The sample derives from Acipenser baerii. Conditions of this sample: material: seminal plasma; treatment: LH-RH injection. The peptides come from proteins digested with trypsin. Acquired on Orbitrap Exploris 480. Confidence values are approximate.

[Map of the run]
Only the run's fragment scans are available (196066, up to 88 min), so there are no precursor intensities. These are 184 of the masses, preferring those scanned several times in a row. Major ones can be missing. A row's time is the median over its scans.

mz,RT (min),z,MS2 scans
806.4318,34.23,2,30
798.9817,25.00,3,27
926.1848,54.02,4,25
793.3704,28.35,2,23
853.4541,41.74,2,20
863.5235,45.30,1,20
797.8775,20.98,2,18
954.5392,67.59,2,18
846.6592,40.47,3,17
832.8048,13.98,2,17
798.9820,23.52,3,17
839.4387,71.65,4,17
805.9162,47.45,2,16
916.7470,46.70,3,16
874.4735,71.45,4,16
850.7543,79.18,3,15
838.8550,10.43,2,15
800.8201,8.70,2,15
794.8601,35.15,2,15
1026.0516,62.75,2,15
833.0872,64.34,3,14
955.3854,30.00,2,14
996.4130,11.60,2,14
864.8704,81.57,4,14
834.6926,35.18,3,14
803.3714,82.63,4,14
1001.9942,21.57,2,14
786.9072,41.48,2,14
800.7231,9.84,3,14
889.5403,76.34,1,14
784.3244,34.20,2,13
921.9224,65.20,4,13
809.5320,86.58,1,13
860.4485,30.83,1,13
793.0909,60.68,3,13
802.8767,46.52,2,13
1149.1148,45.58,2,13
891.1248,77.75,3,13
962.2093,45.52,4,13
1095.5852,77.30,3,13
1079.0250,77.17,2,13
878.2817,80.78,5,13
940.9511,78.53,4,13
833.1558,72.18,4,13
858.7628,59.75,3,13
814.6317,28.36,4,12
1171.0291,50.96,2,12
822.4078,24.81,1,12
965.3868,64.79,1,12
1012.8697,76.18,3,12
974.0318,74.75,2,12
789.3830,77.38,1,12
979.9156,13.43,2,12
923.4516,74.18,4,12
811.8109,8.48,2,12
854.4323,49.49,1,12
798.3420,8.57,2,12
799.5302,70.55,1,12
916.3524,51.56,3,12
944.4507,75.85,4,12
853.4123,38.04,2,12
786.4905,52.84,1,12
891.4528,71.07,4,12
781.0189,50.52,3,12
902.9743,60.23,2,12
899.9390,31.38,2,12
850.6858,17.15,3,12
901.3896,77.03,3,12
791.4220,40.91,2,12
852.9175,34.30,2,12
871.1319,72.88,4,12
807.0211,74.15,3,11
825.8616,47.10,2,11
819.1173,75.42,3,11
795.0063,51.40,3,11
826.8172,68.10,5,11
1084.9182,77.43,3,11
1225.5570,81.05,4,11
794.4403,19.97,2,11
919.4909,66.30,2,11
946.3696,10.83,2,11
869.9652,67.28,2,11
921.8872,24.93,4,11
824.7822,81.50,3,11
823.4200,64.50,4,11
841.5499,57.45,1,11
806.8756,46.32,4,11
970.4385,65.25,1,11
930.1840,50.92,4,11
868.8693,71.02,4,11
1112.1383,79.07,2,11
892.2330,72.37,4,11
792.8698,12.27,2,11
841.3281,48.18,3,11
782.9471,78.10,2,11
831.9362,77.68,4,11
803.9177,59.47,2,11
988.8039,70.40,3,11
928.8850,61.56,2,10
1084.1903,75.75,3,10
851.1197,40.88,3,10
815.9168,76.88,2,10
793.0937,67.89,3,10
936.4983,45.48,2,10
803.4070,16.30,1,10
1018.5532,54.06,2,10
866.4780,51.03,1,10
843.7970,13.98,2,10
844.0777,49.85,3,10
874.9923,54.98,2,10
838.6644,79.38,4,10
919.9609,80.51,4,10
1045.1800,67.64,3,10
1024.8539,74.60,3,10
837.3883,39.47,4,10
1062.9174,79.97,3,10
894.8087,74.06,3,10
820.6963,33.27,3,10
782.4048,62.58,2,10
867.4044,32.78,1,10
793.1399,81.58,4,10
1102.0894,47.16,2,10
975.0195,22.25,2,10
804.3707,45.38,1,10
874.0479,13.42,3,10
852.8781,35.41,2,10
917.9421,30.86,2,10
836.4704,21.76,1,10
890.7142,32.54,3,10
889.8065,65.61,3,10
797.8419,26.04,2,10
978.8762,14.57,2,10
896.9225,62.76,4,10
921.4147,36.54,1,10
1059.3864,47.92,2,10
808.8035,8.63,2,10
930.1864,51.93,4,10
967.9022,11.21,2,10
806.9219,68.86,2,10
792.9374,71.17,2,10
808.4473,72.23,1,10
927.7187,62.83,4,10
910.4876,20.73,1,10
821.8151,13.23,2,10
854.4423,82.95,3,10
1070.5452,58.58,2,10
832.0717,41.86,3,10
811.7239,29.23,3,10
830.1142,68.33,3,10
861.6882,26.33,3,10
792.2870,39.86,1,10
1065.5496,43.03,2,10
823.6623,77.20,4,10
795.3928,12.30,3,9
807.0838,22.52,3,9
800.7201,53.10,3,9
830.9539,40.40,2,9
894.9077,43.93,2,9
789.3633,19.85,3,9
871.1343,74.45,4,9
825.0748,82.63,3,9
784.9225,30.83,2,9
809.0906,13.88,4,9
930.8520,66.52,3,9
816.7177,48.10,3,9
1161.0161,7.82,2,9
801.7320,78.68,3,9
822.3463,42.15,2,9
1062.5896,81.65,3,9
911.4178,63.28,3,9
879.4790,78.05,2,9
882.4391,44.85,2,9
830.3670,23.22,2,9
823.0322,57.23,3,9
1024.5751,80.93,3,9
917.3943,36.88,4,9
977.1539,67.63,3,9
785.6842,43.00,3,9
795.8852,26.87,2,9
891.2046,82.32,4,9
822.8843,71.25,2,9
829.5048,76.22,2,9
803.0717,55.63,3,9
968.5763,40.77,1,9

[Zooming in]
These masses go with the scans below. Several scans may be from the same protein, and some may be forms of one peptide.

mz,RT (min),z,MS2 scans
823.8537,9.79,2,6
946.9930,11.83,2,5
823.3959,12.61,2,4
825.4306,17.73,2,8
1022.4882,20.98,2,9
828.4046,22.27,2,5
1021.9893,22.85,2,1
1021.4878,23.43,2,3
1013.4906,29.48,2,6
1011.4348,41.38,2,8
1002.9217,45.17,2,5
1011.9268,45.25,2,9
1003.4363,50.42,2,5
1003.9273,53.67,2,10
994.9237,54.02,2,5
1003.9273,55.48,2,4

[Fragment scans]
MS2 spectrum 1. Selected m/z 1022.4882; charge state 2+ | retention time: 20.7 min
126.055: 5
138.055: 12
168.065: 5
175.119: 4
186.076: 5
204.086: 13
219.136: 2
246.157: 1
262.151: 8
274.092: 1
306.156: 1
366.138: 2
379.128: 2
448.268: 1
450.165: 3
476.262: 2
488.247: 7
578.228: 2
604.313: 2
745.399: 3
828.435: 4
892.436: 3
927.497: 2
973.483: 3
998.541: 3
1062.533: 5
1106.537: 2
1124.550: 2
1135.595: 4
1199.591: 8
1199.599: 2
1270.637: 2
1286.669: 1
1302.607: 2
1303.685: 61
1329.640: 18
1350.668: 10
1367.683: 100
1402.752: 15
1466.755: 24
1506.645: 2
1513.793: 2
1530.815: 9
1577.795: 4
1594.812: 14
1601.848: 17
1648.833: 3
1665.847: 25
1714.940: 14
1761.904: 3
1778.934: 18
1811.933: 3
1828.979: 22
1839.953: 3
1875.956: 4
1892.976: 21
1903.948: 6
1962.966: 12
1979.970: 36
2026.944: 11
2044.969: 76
Peptide candidates:
#1 C[+47.9847]NLAQVPAHAVM[+15.9949]TRPESR (strong, 90%)
Identified fragments:
175.119: y1 +R
262.151: y2 +S
488.247: y4 +PE
745.399: y6 +TR
892.436: y7 +M[+15.9949]
1062.533: y9 +AV
1199.599: y10 +H
1270.637: y11 +A
1367.683: y12 +P
1466.755: y13 +V
1594.812: y14 +Q
1665.847: y15 +A
1778.934: y16 +L
1892.976: y17 +N
379.128: b3 +C[+47.9847]NL
450.165: b4 +A
578.228: b5 +Q
828.435: y7-CH4SO
927.497: y8-CH4SO
973.483: y8-H2O
998.541: y9-CH4SO
1135.595: y10-CH4SO
1303.685: y12-CH4SO
1350.668: y12-NH3
1402.752: y13-CH4SO
1530.815: y14-CH4SO
1577.795: y14-NH3
1601.848: y15-CH4SO
1648.833: y15-NH3
1714.940: y16-CH4SO
1761.904: y16-NH3
1828.979: y17-CH4SO
1875.956: y17-NH3
306.156: int PAH
476.262: int PAHAV

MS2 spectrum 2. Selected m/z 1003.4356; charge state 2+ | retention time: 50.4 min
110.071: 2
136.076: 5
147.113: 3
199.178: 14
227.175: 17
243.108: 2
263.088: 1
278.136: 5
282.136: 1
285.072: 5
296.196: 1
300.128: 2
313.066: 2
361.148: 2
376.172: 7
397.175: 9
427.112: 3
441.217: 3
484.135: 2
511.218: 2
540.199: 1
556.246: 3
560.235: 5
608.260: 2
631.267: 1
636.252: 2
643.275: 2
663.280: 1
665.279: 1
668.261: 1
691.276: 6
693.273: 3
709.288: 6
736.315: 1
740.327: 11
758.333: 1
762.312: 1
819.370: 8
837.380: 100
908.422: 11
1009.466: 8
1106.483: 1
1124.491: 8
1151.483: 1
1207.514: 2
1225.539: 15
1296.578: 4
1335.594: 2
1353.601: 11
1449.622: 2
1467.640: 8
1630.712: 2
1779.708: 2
Peptide candidates:
#1 LLC[+45.9877]YNGATDTAPPSDYMK (very strong, 99%)
Identified fragments:
147.113: y1 +K
441.217: y3 +YM
556.246: y4 +D
643.275: y5 +S
740.327: y6 +P
837.380: y7 +P
908.422: y8 +A
1009.466: y9 +T
1124.491: y10 +D
1225.539: y11 +T
1296.578: y12 +A
1353.601: y13 +G
1467.640: y14 +N
1630.712: y15 +Y
1779.708: y16 +C[+45.9877]
227.175: b2 +LL
376.172: b3 +C[+45.9877]
819.370: y7-H2O
1106.483: y10-H2O
1335.594: y13-H2O
1449.622: y14-H2O
636.252: b5-NH3
693.273: b6-NH3
1151.483: b11-H2O
199.178: a2
243.108: int NGA
263.088: int LC[+45.9877]
285.072: int C[+45.9877]Y-CO
313.066: int C[+45.9877]Y
397.175: int PPSD
427.112: int C[+45.9877]YN
484.135: int C[+45.9877]YNG
560.235: int PPSDY
691.276: int PPSDYM
136.076: imm(Y)

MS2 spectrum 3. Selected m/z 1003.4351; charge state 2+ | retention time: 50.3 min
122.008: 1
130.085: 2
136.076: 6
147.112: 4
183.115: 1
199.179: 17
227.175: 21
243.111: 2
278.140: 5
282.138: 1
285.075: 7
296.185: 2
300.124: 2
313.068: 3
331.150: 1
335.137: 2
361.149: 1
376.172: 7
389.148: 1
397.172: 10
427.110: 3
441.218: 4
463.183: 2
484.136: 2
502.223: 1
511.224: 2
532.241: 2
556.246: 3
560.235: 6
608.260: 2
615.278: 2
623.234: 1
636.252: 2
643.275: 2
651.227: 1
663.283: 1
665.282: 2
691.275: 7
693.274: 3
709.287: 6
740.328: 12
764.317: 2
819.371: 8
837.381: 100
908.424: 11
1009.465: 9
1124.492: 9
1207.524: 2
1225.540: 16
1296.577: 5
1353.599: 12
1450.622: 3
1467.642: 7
The same precursor as scan 2 and at about the same time. Shared peaks include scan 2's y7, y8, y9, y10, y11, y12, y13 and y14.
Peptide candidates:
#1 LLC[+45.9877]YNGATDTAPPSDYMK (very strong, 99%)
Identified fragments:
147.112: y1 +K
441.218: y3 +YM
556.246: y4 +D
643.275: y5 +S
740.328: y6 +P
837.381: y7 +P
908.424: y8 +A
1009.465: y9 +T
1124.492: y10 +D
1225.540: y11 +T
1296.577: y12 +A
1353.599: y13 +G
1467.642: y14 +N
227.175: b2 +LL
376.172: b3 +C[+45.9877]
1450.622: b14
130.085: y1-NH3
819.371: y7-H2O
1207.524: y11-H2O
636.252: b5-NH3
693.274: b6-NH3
764.317: b7-NH3
199.179: a2
243.111: int NGA
313.068: int C[+45.9877]Y
335.137: int YNG
397.172: int PPSD
427.110: int C[+45.9877]YN
463.183: int PSDY
560.235: int PPSDY
691.275: int PPSDYM
136.076: imm(Y)

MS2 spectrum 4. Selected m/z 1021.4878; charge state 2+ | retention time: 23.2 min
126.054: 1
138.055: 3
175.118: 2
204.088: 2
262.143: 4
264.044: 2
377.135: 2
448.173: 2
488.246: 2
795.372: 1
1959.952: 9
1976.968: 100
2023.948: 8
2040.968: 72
Against scan 1, the neutral mass is about 2.00 Da lighter. Shared peaks include that scan's y1 and y4. Shifted by that mass: that scan's b3 to 377.135, b4 to 448.173.
Peptide candidates:
#1 C[+45.9877]NLAQVPAHAVM[+15.9949]TRPESR (strong, 90%)
Identified fragments:
175.118: y1 +R
488.246: y4 +PES
264.044: b2 +C[+45.9877]N
377.135: b3 +L
448.173: b4 +A

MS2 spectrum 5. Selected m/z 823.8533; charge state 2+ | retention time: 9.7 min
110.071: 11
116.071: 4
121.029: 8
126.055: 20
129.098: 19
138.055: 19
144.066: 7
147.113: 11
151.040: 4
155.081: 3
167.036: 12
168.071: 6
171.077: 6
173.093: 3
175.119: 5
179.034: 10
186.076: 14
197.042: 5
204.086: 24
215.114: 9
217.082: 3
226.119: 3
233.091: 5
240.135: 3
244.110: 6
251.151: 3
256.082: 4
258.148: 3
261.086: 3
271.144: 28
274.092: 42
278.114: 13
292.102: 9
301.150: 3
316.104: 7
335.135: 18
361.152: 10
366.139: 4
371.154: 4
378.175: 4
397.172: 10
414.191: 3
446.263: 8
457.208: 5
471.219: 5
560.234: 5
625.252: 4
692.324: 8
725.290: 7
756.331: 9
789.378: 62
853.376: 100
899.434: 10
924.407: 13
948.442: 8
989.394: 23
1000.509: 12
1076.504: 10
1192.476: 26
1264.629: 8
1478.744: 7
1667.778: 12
Peptide candidates:
#1 YNGATDTAPPSDYM[+15.9949]K (very strong, 99%)
Identified fragments:
147.113: y1 +K
457.208: y3 +YM[+15.9949]
756.331: y6 +PSD
853.376: y7 +P
924.407: y8 +A
278.114: b2 +YN
335.135: b3 +G
692.324: y6-CH4SO
789.378: y7-CH4SO
261.086: b2-NH3
397.172: int PPSD
560.234: int PPSDY

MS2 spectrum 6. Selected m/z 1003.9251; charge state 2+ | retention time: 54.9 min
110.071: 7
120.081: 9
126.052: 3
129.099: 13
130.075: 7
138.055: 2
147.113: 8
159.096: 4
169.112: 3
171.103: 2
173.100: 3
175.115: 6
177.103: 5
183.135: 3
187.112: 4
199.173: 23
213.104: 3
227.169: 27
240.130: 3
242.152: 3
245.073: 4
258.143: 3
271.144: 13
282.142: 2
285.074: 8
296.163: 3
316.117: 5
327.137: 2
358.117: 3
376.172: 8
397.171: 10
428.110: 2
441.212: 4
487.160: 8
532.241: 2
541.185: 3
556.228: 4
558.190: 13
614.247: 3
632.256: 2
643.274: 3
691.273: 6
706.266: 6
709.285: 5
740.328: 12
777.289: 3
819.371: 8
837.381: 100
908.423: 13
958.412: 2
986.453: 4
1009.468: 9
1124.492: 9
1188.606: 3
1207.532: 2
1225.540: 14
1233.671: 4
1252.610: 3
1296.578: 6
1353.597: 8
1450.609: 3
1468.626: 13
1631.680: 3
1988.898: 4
Relative to scan 2, the neutral mass is about 0.98 Da heavier. Recurring here: that scan's y6, y7, y8, y9, y10, y11, y12 and y13. Shifted by that mass: that scan's y14 to 1468.626, y15 to 1631.680.
Peptide candidates:
#1 LLC[+45.9877]YN[+0.9840]GATDTAPPSDYMK (very strong, 99%)
Identified fragments:
147.113: y1 +K
441.212: y3 +YM
643.274: y5 +SD
740.328: y6 +P
837.381: y7 +P
908.423: y8 +A
1009.468: y9 +T
1124.492: y10 +D
1225.540: y11 +T
1296.578: y12 +A
1353.597: y13 +G
1468.626: y14 +N[+0.9840]
1631.680: y15 +Y
376.172: b3 +LLC[+45.9877]
819.371: y7-H2O
1207.532: y11-H2O
1450.609: y14-H2O
397.171: int PPSD
691.273: int PPSDYM

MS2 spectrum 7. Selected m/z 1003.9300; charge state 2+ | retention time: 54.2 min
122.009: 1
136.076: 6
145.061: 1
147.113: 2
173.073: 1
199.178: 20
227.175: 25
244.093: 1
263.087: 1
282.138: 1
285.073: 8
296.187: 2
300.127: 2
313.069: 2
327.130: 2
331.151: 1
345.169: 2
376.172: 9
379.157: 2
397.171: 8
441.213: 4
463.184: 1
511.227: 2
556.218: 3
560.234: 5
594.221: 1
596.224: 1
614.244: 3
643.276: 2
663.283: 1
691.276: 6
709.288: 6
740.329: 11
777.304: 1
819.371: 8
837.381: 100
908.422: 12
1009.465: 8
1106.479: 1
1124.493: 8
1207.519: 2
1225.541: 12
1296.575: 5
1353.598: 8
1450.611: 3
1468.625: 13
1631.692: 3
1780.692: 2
The same precursor as scan 6. Shared peaks include scan 6's y8, y9, y10, y11, y12, y13, y14 and y15.
Peptide candidates:
#1 LLC[+45.9877]YN[+0.9840]GATDTAPPSDYMK (very strong, 99%)
Identified fragments:
147.113: y1 +K
441.213: y3 +YM
643.276: y5 +SD
740.329: y6 +P
837.381: y7 +P
908.422: y8 +A
1009.465: y9 +T
1124.493: y10 +D
1225.541: y11 +T
1296.575: y12 +A
1353.598: y13 +G
1468.625: y14 +N[+0.9840]
1631.692: y15 +Y
1780.692: y16 +C[+45.9877]
227.175: b2 +LL
376.172: b3 +C[+45.9877]
819.371: y7-H2O
1106.479: y10-H2O
1207.519: y11-H2O
1450.611: y14-H2O
199.178: a2
244.093: int N[+0.9840]GA
263.087: int LC[+45.9877]
285.073: int C[+45.9877]Y-CO
313.069: int C[+45.9877]Y
397.171: int PPSD
463.184: int PSDY
560.234: int PPSDY
594.221: int PSDYM
691.276: int PPSDYM
136.076: imm(Y)

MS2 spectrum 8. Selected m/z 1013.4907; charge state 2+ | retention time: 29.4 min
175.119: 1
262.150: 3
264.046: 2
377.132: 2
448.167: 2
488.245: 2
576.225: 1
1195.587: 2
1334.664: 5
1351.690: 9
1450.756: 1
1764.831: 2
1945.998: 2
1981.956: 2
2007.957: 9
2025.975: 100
Compared with scan 4, the neutral mass is about 15.99 Da lighter. Recurring here: that scan's b2, b3, b4, y1 and y4.
Peptide candidates:
#1 C[+45.9877]NLAQVPAHAVMTRPESR (strong, 90%)
Identified fragments:
175.119: y1 +R
262.150: y2 +S
488.245: y4 +PE
1351.690: y12
1450.756: y13 +V
264.046: b2 +C[+45.9877]N
377.132: b3 +L
448.167: b4 +A
576.225: b5 +Q
1764.831: b16
1334.664: y12-NH3
2025.975: precursor

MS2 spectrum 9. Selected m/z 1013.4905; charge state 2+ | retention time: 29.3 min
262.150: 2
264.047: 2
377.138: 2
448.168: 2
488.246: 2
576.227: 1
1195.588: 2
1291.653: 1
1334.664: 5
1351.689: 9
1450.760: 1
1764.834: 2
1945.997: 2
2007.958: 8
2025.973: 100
Same precursor as scan 8 and at about the same time. The peaks in common include that scan's b2, b4, b5, b16, y2, y4, y12 and y13.
Peptide candidates:
#1 C[+45.9877]NLAQVPAHAVMTRPESR (strong, 90%)
Identified fragments:
262.150: y2 +SR
488.246: y4 +PE
1351.689: y12
1450.760: y13 +V
264.047: b2 +C[+45.9877]N
448.168: b4 +LA
576.227: b5 +Q
1764.834: b16
1334.664: y12-NH3
2025.973: precursor

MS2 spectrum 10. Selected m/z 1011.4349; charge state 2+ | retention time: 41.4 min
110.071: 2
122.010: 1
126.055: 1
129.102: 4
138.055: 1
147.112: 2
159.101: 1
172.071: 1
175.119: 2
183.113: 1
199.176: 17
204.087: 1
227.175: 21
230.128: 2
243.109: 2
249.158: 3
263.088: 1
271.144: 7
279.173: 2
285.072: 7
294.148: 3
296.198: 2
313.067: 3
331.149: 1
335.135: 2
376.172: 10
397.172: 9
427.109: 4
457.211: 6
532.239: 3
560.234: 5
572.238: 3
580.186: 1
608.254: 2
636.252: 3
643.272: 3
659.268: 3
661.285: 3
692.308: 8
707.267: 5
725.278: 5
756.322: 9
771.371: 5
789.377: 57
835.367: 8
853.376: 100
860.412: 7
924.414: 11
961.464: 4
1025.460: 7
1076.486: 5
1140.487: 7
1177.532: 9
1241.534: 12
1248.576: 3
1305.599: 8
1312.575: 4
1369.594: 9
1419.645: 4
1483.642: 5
Against scan 2, the neutral mass is about 16.00 Da heavier. Recurring here: that scan's b2, b3 and y1. Moved by the same mass: scan 2's y3 to 457.211, y4 to 572.238, y5 to 659.268, y6 to 756.322, y7 to 853.376.
Peptide candidates:
#1 LLC[+45.9877]YNGATDTAPPSDYM[+15.9949]K (very strong, 99%)
Identified fragments:
147.112: y1 +K
294.148: y2 +M[+15.9949]
457.211: y3 +Y
572.238: y4 +D
659.268: y5 +S
756.322: y6 +P
853.376: y7 +P
924.414: y8 +A
1025.460: y9 +T
1140.487: y10 +D
1241.534: y11 +T
1312.575: y12 +A
1369.594: y13 +G
1483.642: y14 +N
227.175: b2 +LL
376.172: b3 +C[+45.9877]
129.102: y1-H2O
789.377: y7-CH4SO
835.367: y7-H2O
860.412: y8-CH4SO
961.464: y9-CH4SO
1076.486: y10-CH4SO
1177.532: y11-CH4SO
1248.576: y12-CH4SO
1305.599: y13-CH4SO
1419.645: y14-CH4SO
636.252: b5-NH3
172.071: int NG
243.109: int NGA
263.088: int LC[+45.9877]
285.072: int C[+45.9877]Y-CO
313.067: int C[+45.9877]Y
335.135: int YNG
397.172: int PPSD
427.109: int C[+45.9877]YN
560.234: int PPSDY
707.267: int PPSDYM[+15.9949]

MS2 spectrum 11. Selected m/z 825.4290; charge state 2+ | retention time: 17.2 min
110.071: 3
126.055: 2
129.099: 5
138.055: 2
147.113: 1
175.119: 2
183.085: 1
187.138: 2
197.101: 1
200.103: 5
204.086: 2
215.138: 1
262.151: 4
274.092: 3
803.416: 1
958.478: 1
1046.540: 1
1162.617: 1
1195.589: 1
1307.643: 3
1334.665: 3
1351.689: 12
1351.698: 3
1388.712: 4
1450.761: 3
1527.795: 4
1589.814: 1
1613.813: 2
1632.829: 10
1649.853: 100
Against scan 9, this peptide measures about 376.12 Da lighter. Shared peaks include that scan's y2, y12 and y13. Moved by the same mass: scan 9's b5 to 200.103 (b2 here), b16 to 1388.712 (b13 here).
Peptide candidates:
#1 AQVPAHAVMTRPESR (strong, 90%)
Identified fragments:
175.119: y1 +R
262.151: y2 +S
1046.540: y9
1351.689: y12 +PAH
1450.761: y13 +V
200.103: b2 +AQ
1162.617: b11
1388.712: b13 +PE
958.478: y8-NH3
1334.665: y12-NH3
1649.853: precursor
110.071: imm(H)

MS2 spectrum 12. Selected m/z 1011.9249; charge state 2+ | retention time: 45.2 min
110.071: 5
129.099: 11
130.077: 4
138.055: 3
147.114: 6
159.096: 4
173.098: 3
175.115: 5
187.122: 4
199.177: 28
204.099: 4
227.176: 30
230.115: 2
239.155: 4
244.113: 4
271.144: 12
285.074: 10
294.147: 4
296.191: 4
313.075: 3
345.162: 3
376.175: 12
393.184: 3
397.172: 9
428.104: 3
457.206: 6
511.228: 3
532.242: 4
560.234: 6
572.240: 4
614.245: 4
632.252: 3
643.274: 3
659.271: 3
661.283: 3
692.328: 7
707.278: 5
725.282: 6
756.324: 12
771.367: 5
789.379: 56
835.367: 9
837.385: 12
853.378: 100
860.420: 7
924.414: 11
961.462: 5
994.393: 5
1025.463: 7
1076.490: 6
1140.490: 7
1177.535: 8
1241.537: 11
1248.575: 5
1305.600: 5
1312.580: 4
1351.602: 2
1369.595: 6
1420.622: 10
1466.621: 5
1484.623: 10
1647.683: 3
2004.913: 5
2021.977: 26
Against scan 10, the neutral mass is about 0.98 Da heavier. Shared peaks include that scan's y6, y7, y8, y9, y10, y11, y12 and y13. Moved by the same mass: scan 10's y14 to 1484.623.
Peptide candidates:
#1 LLC[+45.9877]YN[+0.9840]GATDTAPPSDYM[+15.9949]K (very strong, 99%)
Identified fragments:
147.114: y1 +K
294.147: y2 +M[+15.9949]
572.240: y4 +DY
659.271: y5 +S
756.324: y6 +P
853.378: y7 +P
924.414: y8 +A
1025.463: y9 +T
1140.490: y10 +D
1241.537: y11 +T
1312.580: y12 +A
1369.595: y13 +G
1484.623: y14 +N[+0.9840]
1647.683: y15 +Y
227.176: b2 +LL
376.175: b3 +C[+45.9877]
692.328: y6-CH4SO
789.379: y7-CH4SO
835.367: y7-H2O
860.420: y8-CH4SO
961.462: y9-CH4SO
1076.490: y10-CH4SO
1177.535: y11-CH4SO
1248.575: y12-CH4SO
1305.600: y13-CH4SO
1420.622: y14-CH4SO
1466.621: y14-H2O
230.115: int GAT
397.172: int PPSD
560.234: int PPSDY

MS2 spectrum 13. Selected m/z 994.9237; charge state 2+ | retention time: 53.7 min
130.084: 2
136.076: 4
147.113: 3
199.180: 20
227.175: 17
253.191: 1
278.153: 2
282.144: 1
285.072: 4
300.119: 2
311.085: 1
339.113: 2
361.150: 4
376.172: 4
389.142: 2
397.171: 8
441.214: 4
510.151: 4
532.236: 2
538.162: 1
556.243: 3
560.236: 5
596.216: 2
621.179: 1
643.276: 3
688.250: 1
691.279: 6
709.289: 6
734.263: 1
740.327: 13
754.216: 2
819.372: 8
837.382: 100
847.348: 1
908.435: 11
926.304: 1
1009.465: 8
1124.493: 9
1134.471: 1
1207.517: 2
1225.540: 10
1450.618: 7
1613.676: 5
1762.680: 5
Relative to scan 3, the neutral mass is about 17.02 Da lighter. Shared peaks include scan 3's y3, y4, y5, y6, y7, y9, y10 and y11. Moved by the same mass: that scan's y14 to 1450.618.
Peptide candidates:
#1 LLC[+45.9877]YN[-17.0265]GATDTAPPSDYMK (moderate, 70%)
Identified fragments:
147.113: y1 +K
278.153: y2 +M
441.214: y3 +Y
556.243: y4 +D
643.276: y5 +S
740.327: y6 +P
837.382: y7 +P
1009.465: y9 +TA
1124.493: y10 +D
1225.540: y11 +T
1450.618: y14 +N[-17.0265]GA
1613.676: y15 +Y
1762.680: y16 +C[+45.9877]
227.175: b2 +LL
376.172: b3 +C[+45.9877]
130.084: y1-NH3
819.372: y7-H2O
847.348: b8-H2O
199.180: a2
282.144: int PPS
300.119: int PSD
389.142: int YN[-17.0265]GA
397.171: int PPSD
560.236: int PPSDY
691.279: int PPSDYM
136.076: imm(Y)

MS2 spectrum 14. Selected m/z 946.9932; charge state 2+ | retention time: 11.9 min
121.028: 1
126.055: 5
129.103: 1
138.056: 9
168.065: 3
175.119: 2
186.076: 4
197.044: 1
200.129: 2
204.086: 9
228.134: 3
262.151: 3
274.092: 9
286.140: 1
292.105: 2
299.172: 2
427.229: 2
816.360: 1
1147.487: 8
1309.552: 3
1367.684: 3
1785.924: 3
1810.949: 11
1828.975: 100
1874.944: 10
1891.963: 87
Compared with scan 1, the neutral mass is about 150.99 Da lighter. The peaks in common include scan 1's y1, y2 and y12. Shifted by that mass: that scan's b3 to 228.134 (b2 here), b4 to 299.172 (b3 here), b5 to 427.229 (b4 here).
Peptide candidates:
#1 NLAQVPAHAVM[+15.9949]TRPESR (moderate, 75%)
#2 NLAQVP[+15.9949]AHAVMTRPESR (very weak, 5%)
#3 NLAQVPAHAVMTRP[+15.9949]ESR (very weak, 5%)
Too few site-determining ions to place the modification firmly.
Identified fragments (best match):
175.119: y1 +R
262.151: y2 +S
1367.684: y12
228.134: b2 +NL
299.172: b3 +A
427.229: b4 +Q

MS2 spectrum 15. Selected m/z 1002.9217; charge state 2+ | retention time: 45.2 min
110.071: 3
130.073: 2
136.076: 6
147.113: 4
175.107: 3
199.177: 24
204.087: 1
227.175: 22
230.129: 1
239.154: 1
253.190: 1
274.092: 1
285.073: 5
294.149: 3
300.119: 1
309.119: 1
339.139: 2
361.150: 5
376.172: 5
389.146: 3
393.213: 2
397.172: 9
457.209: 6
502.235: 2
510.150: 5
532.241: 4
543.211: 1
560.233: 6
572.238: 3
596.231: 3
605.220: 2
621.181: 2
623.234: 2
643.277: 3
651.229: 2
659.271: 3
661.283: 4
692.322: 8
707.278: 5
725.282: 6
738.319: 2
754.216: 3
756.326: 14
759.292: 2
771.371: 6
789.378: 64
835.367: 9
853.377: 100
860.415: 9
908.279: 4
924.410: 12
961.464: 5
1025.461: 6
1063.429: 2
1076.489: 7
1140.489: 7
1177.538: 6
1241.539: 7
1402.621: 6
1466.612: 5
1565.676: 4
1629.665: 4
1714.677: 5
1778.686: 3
Against scan 10, the neutral mass is about 17.03 Da lighter. Recurring here: scan 10's y4, y5, y6, y7, y8, y9, y10 and y11. Shifted by that mass: scan 10's y14 to 1466.612.
Peptide candidates:
#1 LLC[+45.9877]YN[-17.0265]GATDTAPPSDYM[+15.9949]K (moderate, 70%)
Identified fragments:
147.113: y1 +K
294.149: y2 +M[+15.9949]
457.209: y3 +Y
572.238: y4 +D
659.271: y5 +S
756.326: y6 +P
853.377: y7 +P
924.410: y8 +A
1025.461: y9 +T
1140.489: y10 +D
1241.539: y11 +T
1466.612: y14 +N[-17.0265]GA
1629.665: y15 +Y
1778.686: y16 +C[+45.9877]
227.175: b2 +LL
376.172: b3 +C[+45.9877]
393.213: y3-CH4SO
692.322: y6-CH4SO
738.319: y6-H2O
789.378: y7-CH4SO
835.367: y7-H2O
860.415: y8-CH4SO
961.464: y9-CH4SO
1076.489: y10-CH4SO
1177.538: y11-CH4SO
1402.621: y14-CH4SO
1565.676: y15-CH4SO
1714.677: y16-CH4SO
1063.429: b10-H2O
199.177: a2
300.119: int PSD
389.146: int YN[-17.0265]GA
397.172: int PPSD
560.233: int PPSDY
136.076: imm(Y)

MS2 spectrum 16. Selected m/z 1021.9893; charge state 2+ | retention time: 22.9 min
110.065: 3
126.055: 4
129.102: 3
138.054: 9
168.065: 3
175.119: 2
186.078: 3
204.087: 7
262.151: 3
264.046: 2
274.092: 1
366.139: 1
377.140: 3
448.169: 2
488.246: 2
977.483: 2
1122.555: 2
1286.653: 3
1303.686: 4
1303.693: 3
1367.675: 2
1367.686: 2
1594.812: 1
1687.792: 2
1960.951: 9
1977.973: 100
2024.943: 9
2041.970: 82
Peptide candidates:
#1 C[+45.9877]NLAQVPAHAVM[+15.9949]TRPESR isolated at M+1 (moderate, 80%)
#2 C[+45.9877]NLAQVP[+15.9949]AHAVMTRPESR isolated at M+1 (very weak, 5%)
Too few site-determining ions to place the modification firmly.
Identified fragments (best match):
175.119: y1 +R
262.151: y2 +S
488.246: y4 +PE
1367.686: y12
1594.812: y14 +QV
264.046: b2 +C[+45.9877]N
448.169: b4 +LA
1303.686: y12-CH4SO
2041.970: precursor

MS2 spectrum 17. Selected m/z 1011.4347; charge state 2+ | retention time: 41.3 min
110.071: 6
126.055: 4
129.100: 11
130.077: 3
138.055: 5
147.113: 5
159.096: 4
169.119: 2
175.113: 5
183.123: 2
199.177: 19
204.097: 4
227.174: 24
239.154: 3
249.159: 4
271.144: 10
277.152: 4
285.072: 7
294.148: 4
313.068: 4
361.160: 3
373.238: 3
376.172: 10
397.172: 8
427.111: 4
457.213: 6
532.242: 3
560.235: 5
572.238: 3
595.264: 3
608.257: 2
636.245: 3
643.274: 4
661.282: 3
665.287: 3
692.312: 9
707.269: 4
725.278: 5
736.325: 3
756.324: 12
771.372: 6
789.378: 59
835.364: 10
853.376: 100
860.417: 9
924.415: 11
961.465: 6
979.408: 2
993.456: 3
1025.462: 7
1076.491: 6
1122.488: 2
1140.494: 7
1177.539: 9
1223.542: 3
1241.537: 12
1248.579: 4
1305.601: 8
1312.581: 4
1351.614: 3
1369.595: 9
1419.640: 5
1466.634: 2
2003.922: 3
Same precursor as scan 10 and at about the same time. Recurring here: scan 10's y6, y7, y8, y9, y10, y11, y12 and y13.
Peptide candidates:
#1 LLC[+45.9877]YNGATDTAPPSDYM[+15.9949]K (very strong, 99%)
Identified fragments:
147.113: y1 +K
294.148: y2 +M[+15.9949]
457.213: y3 +Y
572.238: y4 +D
756.324: y6 +PS
853.376: y7 +P
924.415: y8 +A
1025.462: y9 +T
1140.494: y10 +D
1241.537: y11 +T
1312.581: y12 +A
1369.595: y13 +G
227.174: b2 +LL
376.172: b3 +C[+45.9877]
789.378: y7-CH4SO
835.364: y7-H2O
860.417: y8-CH4SO
961.465: y9-CH4SO
1076.491: y10-CH4SO
1122.488: y10-H2O
1177.539: y11-CH4SO
1248.579: y12-CH4SO
1305.601: y13-CH4SO
1419.640: y14-CH4SO
979.408: b9-H2O
285.072: int C[+45.9877]Y-CO
313.068: int C[+45.9877]Y
397.172: int PPSD
427.111: int C[+45.9877]YN
560.235: int PPSDY
707.269: int PPSDYM[+15.9949]

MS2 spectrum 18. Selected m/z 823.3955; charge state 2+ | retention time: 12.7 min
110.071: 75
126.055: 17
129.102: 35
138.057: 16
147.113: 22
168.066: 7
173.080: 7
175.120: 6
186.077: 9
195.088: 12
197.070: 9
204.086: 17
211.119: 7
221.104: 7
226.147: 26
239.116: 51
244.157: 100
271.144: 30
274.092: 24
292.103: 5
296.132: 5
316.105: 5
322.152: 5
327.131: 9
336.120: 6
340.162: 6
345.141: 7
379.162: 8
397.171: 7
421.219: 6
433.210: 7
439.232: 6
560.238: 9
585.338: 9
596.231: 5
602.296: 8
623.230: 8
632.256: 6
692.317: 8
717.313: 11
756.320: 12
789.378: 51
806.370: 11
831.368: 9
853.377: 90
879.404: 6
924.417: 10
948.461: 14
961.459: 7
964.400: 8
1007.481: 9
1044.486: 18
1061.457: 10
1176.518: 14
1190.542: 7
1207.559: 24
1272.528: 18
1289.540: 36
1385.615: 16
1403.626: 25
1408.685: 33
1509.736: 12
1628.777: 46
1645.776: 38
Peptide candidates: no confident match

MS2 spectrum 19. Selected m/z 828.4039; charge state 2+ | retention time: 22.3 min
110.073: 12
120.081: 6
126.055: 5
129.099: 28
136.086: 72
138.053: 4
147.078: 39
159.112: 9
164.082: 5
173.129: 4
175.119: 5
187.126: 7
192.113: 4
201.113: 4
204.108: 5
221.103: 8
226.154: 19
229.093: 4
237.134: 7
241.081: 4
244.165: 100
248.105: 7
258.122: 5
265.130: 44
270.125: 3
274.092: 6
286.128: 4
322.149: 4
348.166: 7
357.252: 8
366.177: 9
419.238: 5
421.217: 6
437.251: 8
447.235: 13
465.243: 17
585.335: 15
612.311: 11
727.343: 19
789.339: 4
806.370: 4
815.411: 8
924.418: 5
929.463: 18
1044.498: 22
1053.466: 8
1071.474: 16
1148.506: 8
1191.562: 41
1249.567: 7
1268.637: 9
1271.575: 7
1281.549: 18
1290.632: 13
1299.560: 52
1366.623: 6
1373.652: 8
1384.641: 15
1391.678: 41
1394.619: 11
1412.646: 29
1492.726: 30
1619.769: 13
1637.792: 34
Peptide candidates:
#1 [+26.0157]-HTTVFDNTEGGNIPK (moderate, 70%)
Identified fragments:
244.165: y2 +PK
357.252: y3 +I
585.335: y6 +GGN
929.463: y9 +NTE
1044.498: y10 +D
1191.562: y11 +F
1290.632: y12 +V
1391.678: y13 +T
1492.726: y14 +T
164.082: b1 +[+26.0157]-H
265.130: b2 +T
366.177: b3 +T
465.243: b4 +V
612.311: b5 +F
727.343: b6 +D
1071.474: b9 +NTE
1299.560: b12 +GGN
1412.646: b13 +I
226.154: y2-H2O
348.166: b3-H2O
447.235: b4-H2O
924.418: b8-H2O
1053.466: b9-H2O
1281.549: b12-H2O
136.086: a1
237.134: a2
437.251: a4
1384.641: a13
229.093: int GGN
110.073: imm(H)
120.081: imm(F)

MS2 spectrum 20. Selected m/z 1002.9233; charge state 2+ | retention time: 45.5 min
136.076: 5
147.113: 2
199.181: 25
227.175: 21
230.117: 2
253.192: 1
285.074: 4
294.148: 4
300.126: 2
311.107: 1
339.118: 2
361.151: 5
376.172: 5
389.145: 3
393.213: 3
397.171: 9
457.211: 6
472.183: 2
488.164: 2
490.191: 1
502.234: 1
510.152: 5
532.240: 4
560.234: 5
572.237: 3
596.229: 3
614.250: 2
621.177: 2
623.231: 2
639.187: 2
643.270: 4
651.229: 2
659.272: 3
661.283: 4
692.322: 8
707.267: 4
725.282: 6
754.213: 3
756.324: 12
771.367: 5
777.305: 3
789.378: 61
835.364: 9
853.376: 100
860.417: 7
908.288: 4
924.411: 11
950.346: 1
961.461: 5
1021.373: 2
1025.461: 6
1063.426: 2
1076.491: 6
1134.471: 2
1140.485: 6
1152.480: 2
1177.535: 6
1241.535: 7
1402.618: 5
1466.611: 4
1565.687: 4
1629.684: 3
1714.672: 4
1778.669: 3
Relative to scan 17, the neutral mass is about 17.02 Da lighter. Recurring here: scan 17's y3, y4, y6, y7, y8, y9, y10 and y11.
Peptide candidates:
#1 LLC[+45.9877]YN[-17.0265]GATDTAPPSDYM[+15.9949]K (moderate, 70%)
Identified fragments:
147.113: y1 +K
294.148: y2 +M[+15.9949]
457.211: y3 +Y
572.237: y4 +D
659.272: y5 +S
756.324: y6 +P
853.376: y7 +P
924.411: y8 +A
1025.461: y9 +T
1140.485: y10 +D
1241.535: y11 +T
1466.611: y14 +N[-17.0265]GA
1629.684: y15 +Y
1778.669: y16 +C[+45.9877]
227.175: b2 +LL
376.172: b3 +C[+45.9877]
1152.480: b11
393.213: y3-CH4SO
692.322: y6-CH4SO
789.378: y7-CH4SO
835.364: y7-H2O
860.417: y8-CH4SO
961.461: y9-CH4SO
1076.491: y10-CH4SO
1177.535: y11-CH4SO
1402.618: y14-CH4SO
1714.672: y16-CH4SO
1063.426: b10-H2O
199.181: a2
311.107: int YM[+15.9949]
389.145: int YN[-17.0265]GA
397.171: int PPSD
560.234: int PPSDY
707.267: int PPSDYM[+15.9949]
136.076: imm(Y)

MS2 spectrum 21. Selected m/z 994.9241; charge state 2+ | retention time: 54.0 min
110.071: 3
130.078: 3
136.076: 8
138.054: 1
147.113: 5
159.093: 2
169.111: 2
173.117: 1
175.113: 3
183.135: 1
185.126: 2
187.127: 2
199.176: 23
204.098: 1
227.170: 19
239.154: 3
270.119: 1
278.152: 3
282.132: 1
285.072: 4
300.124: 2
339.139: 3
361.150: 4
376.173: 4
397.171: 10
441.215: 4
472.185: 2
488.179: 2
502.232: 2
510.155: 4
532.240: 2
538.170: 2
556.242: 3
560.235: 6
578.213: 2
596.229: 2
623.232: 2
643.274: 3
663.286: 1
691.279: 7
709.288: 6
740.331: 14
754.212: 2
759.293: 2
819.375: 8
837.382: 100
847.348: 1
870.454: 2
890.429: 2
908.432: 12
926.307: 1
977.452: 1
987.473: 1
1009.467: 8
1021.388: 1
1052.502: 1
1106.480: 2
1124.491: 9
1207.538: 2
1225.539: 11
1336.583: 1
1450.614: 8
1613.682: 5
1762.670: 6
Compared with scan 3, this peptide measures about 17.02 Da lighter. Shared peaks include scan 3's y3, y4, y5, y6, y7, y9, y10 and y11. Shifted by that mass: that scan's y14 to 1450.614.
Peptide candidates:
#1 LLC[+45.9877]YN[-17.0265]GATDTAPPSDYMK (weak, 60%)
Identified fragments:
147.113: y1 +K
278.152: y2 +M
441.215: y3 +Y
556.242: y4 +D
643.274: y5 +S
740.331: y6 +P
837.382: y7 +P
1009.467: y9 +TA
1124.491: y10 +D
1225.539: y11 +T
1450.614: y14 +N[-17.0265]GA
1613.682: y15 +Y
1762.670: y16 +C[+45.9877]
376.173: b3 +LLC[+45.9877]
819.375: y7-H2O
1106.480: y10-H2O
1207.538: y11-H2O
1336.583: y13-NH3
847.348: b8-H2O
397.171: int PPSD
560.235: int PPSDY
691.279: int PPSDYM
136.076: imm(Y)

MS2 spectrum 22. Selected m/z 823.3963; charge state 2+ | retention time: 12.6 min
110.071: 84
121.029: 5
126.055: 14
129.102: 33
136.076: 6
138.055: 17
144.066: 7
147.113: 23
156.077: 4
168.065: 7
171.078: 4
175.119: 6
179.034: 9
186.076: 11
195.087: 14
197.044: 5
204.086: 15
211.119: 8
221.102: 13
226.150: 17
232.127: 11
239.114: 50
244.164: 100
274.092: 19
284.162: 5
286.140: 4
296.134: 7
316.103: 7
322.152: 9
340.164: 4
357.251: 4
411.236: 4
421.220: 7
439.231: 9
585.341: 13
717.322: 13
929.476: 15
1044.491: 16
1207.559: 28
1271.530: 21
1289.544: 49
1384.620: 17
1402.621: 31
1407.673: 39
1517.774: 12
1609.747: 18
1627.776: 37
Peptide candidates: not identified

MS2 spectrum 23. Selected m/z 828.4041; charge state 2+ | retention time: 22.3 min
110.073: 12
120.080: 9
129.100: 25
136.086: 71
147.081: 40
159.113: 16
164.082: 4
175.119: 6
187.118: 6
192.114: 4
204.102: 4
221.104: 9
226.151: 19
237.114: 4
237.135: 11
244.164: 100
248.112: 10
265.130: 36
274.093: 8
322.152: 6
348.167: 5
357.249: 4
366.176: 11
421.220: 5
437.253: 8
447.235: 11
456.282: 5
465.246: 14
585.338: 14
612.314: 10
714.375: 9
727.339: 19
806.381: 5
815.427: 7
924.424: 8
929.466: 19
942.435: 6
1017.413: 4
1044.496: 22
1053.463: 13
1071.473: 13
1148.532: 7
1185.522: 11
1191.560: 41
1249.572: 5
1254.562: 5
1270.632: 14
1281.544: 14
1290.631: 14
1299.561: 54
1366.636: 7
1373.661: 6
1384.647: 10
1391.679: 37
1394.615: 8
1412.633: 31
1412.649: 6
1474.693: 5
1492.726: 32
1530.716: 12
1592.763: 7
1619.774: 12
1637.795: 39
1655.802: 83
Peptide candidates:
#1 [+26.0157]-HTTVFDNTEGGNIPK (weak, 55%)
Identified fragments:
244.164: y2 +PK
357.249: y3 +I
585.338: y6 +GGN
714.375: y7 +E
815.427: y8 +T
929.466: y9 +N
1044.496: y10 +D
1191.560: y11 +F
1290.631: y12 +V
1391.679: y13 +T
1492.726: y14 +T
164.082: b1 +[+26.0157]-H
265.130: b2 +T
366.176: b3 +T
465.246: b4 +V
612.314: b5 +F
727.339: b6 +D
942.435: b8 +NT
1071.473: b9 +E
1185.522: b11 +GG
1299.561: b12 +N
1412.649: b13 +I
1373.661: y13-H2O
348.167: b3-H2O
447.235: b4-H2O
924.424: b8-H2O
1053.463: b9-H2O
1281.544: b12-H2O
136.086: a1
237.135: a2
437.253: a4
1384.647: a13
1655.802: precursor
110.073: imm(H)
120.080: imm(F)

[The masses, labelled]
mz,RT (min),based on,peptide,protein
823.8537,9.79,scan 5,YNGATDTAPPSDYM[+15.9949]K,Transferrin-like domain-containing protein (A0A662YXR3)
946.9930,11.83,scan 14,NLAQVPAHAVM[+15.9949]TRPESR (site uncertain),Transferrin-like domain-containing protein (A0A662YXR3)
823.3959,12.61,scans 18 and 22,not assigned,-
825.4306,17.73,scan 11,AQVPAHAVMTRPESR,Transferrin-like domain-containing protein (A0A662YXR3)
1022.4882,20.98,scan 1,C[+47.9847]NLAQVPAHAVM[+15.9949]TRPESR,Transferrin-like domain-containing protein (A0A662YXR3)
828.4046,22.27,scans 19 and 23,[+26.0157]-HTTVFDNTEGGNIPK (uncertain),"Transferrin-like domain-containing protein (A0A662YXR3), if the peptide is right"
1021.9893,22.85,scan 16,C[+45.9877]NLAQVPAHAVM[+15.9949]TRPESR isolated at M+1 (site uncertain),Transferrin-like domain-containing protein (A0A662YXR3)
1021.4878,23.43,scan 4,C[+45.9877]NLAQVPAHAVM[+15.9949]TRPESR,Transferrin-like domain-containing protein (A0A662YXR3)
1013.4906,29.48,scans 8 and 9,C[+45.9877]NLAQVPAHAVMTRPESR,Transferrin-like domain-containing protein (A0A662YXR3)
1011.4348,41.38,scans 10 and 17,LLC[+45.9877]YNGATDTAPPSDYM[+15.9949]K,Transferrin-like domain-containing protein (A0A662YXR3)
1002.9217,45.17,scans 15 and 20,LLC[+45.9877]YN[-17.0265]GATDTAPPSDYM[+15.9949]K (uncertain),"Transferrin-like domain-containing protein (A0A662YXR3), if the peptide is right"
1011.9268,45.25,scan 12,LLC[+45.9877]YN[+0.9840]GATDTAPPSDYM[+15.9949]K,Transferrin-like domain-containing protein (A0A662YXR3)
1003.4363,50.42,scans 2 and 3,LLC[+45.9877]YNGATDTAPPSDYMK,Transferrin-like domain-containing protein (A0A662YXR3)
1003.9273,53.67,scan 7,LLC[+45.9877]YN[+0.9840]GATDTAPPSDYMK,Transferrin-like domain-containing protein (A0A662YXR3)
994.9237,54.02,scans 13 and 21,LLC[+45.9877]YN[-17.0265]GATDTAPPSDYMK (uncertain),"Transferrin-like domain-containing protein (A0A662YXR3), if the peptide is right"
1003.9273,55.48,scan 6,LLC[+45.9877]YN[+0.9840]GATDTAPPSDYMK,Transferrin-like domain-containing protein (A0A662YXR3)

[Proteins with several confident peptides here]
- Scans 1, 2, 3, 4, 5, 6, 7, 8, 9, 10, 11, 12, 14, 16 and 17: 5 peptides of Transferrin-like domain-containing protein (EOD39_7237, A0A662YXR3, Acipenser ruthenus). These scans cover residues 601-636 of its 734 residues. Scans 13, 15, 19, 20, 21 and 23 may belong here too.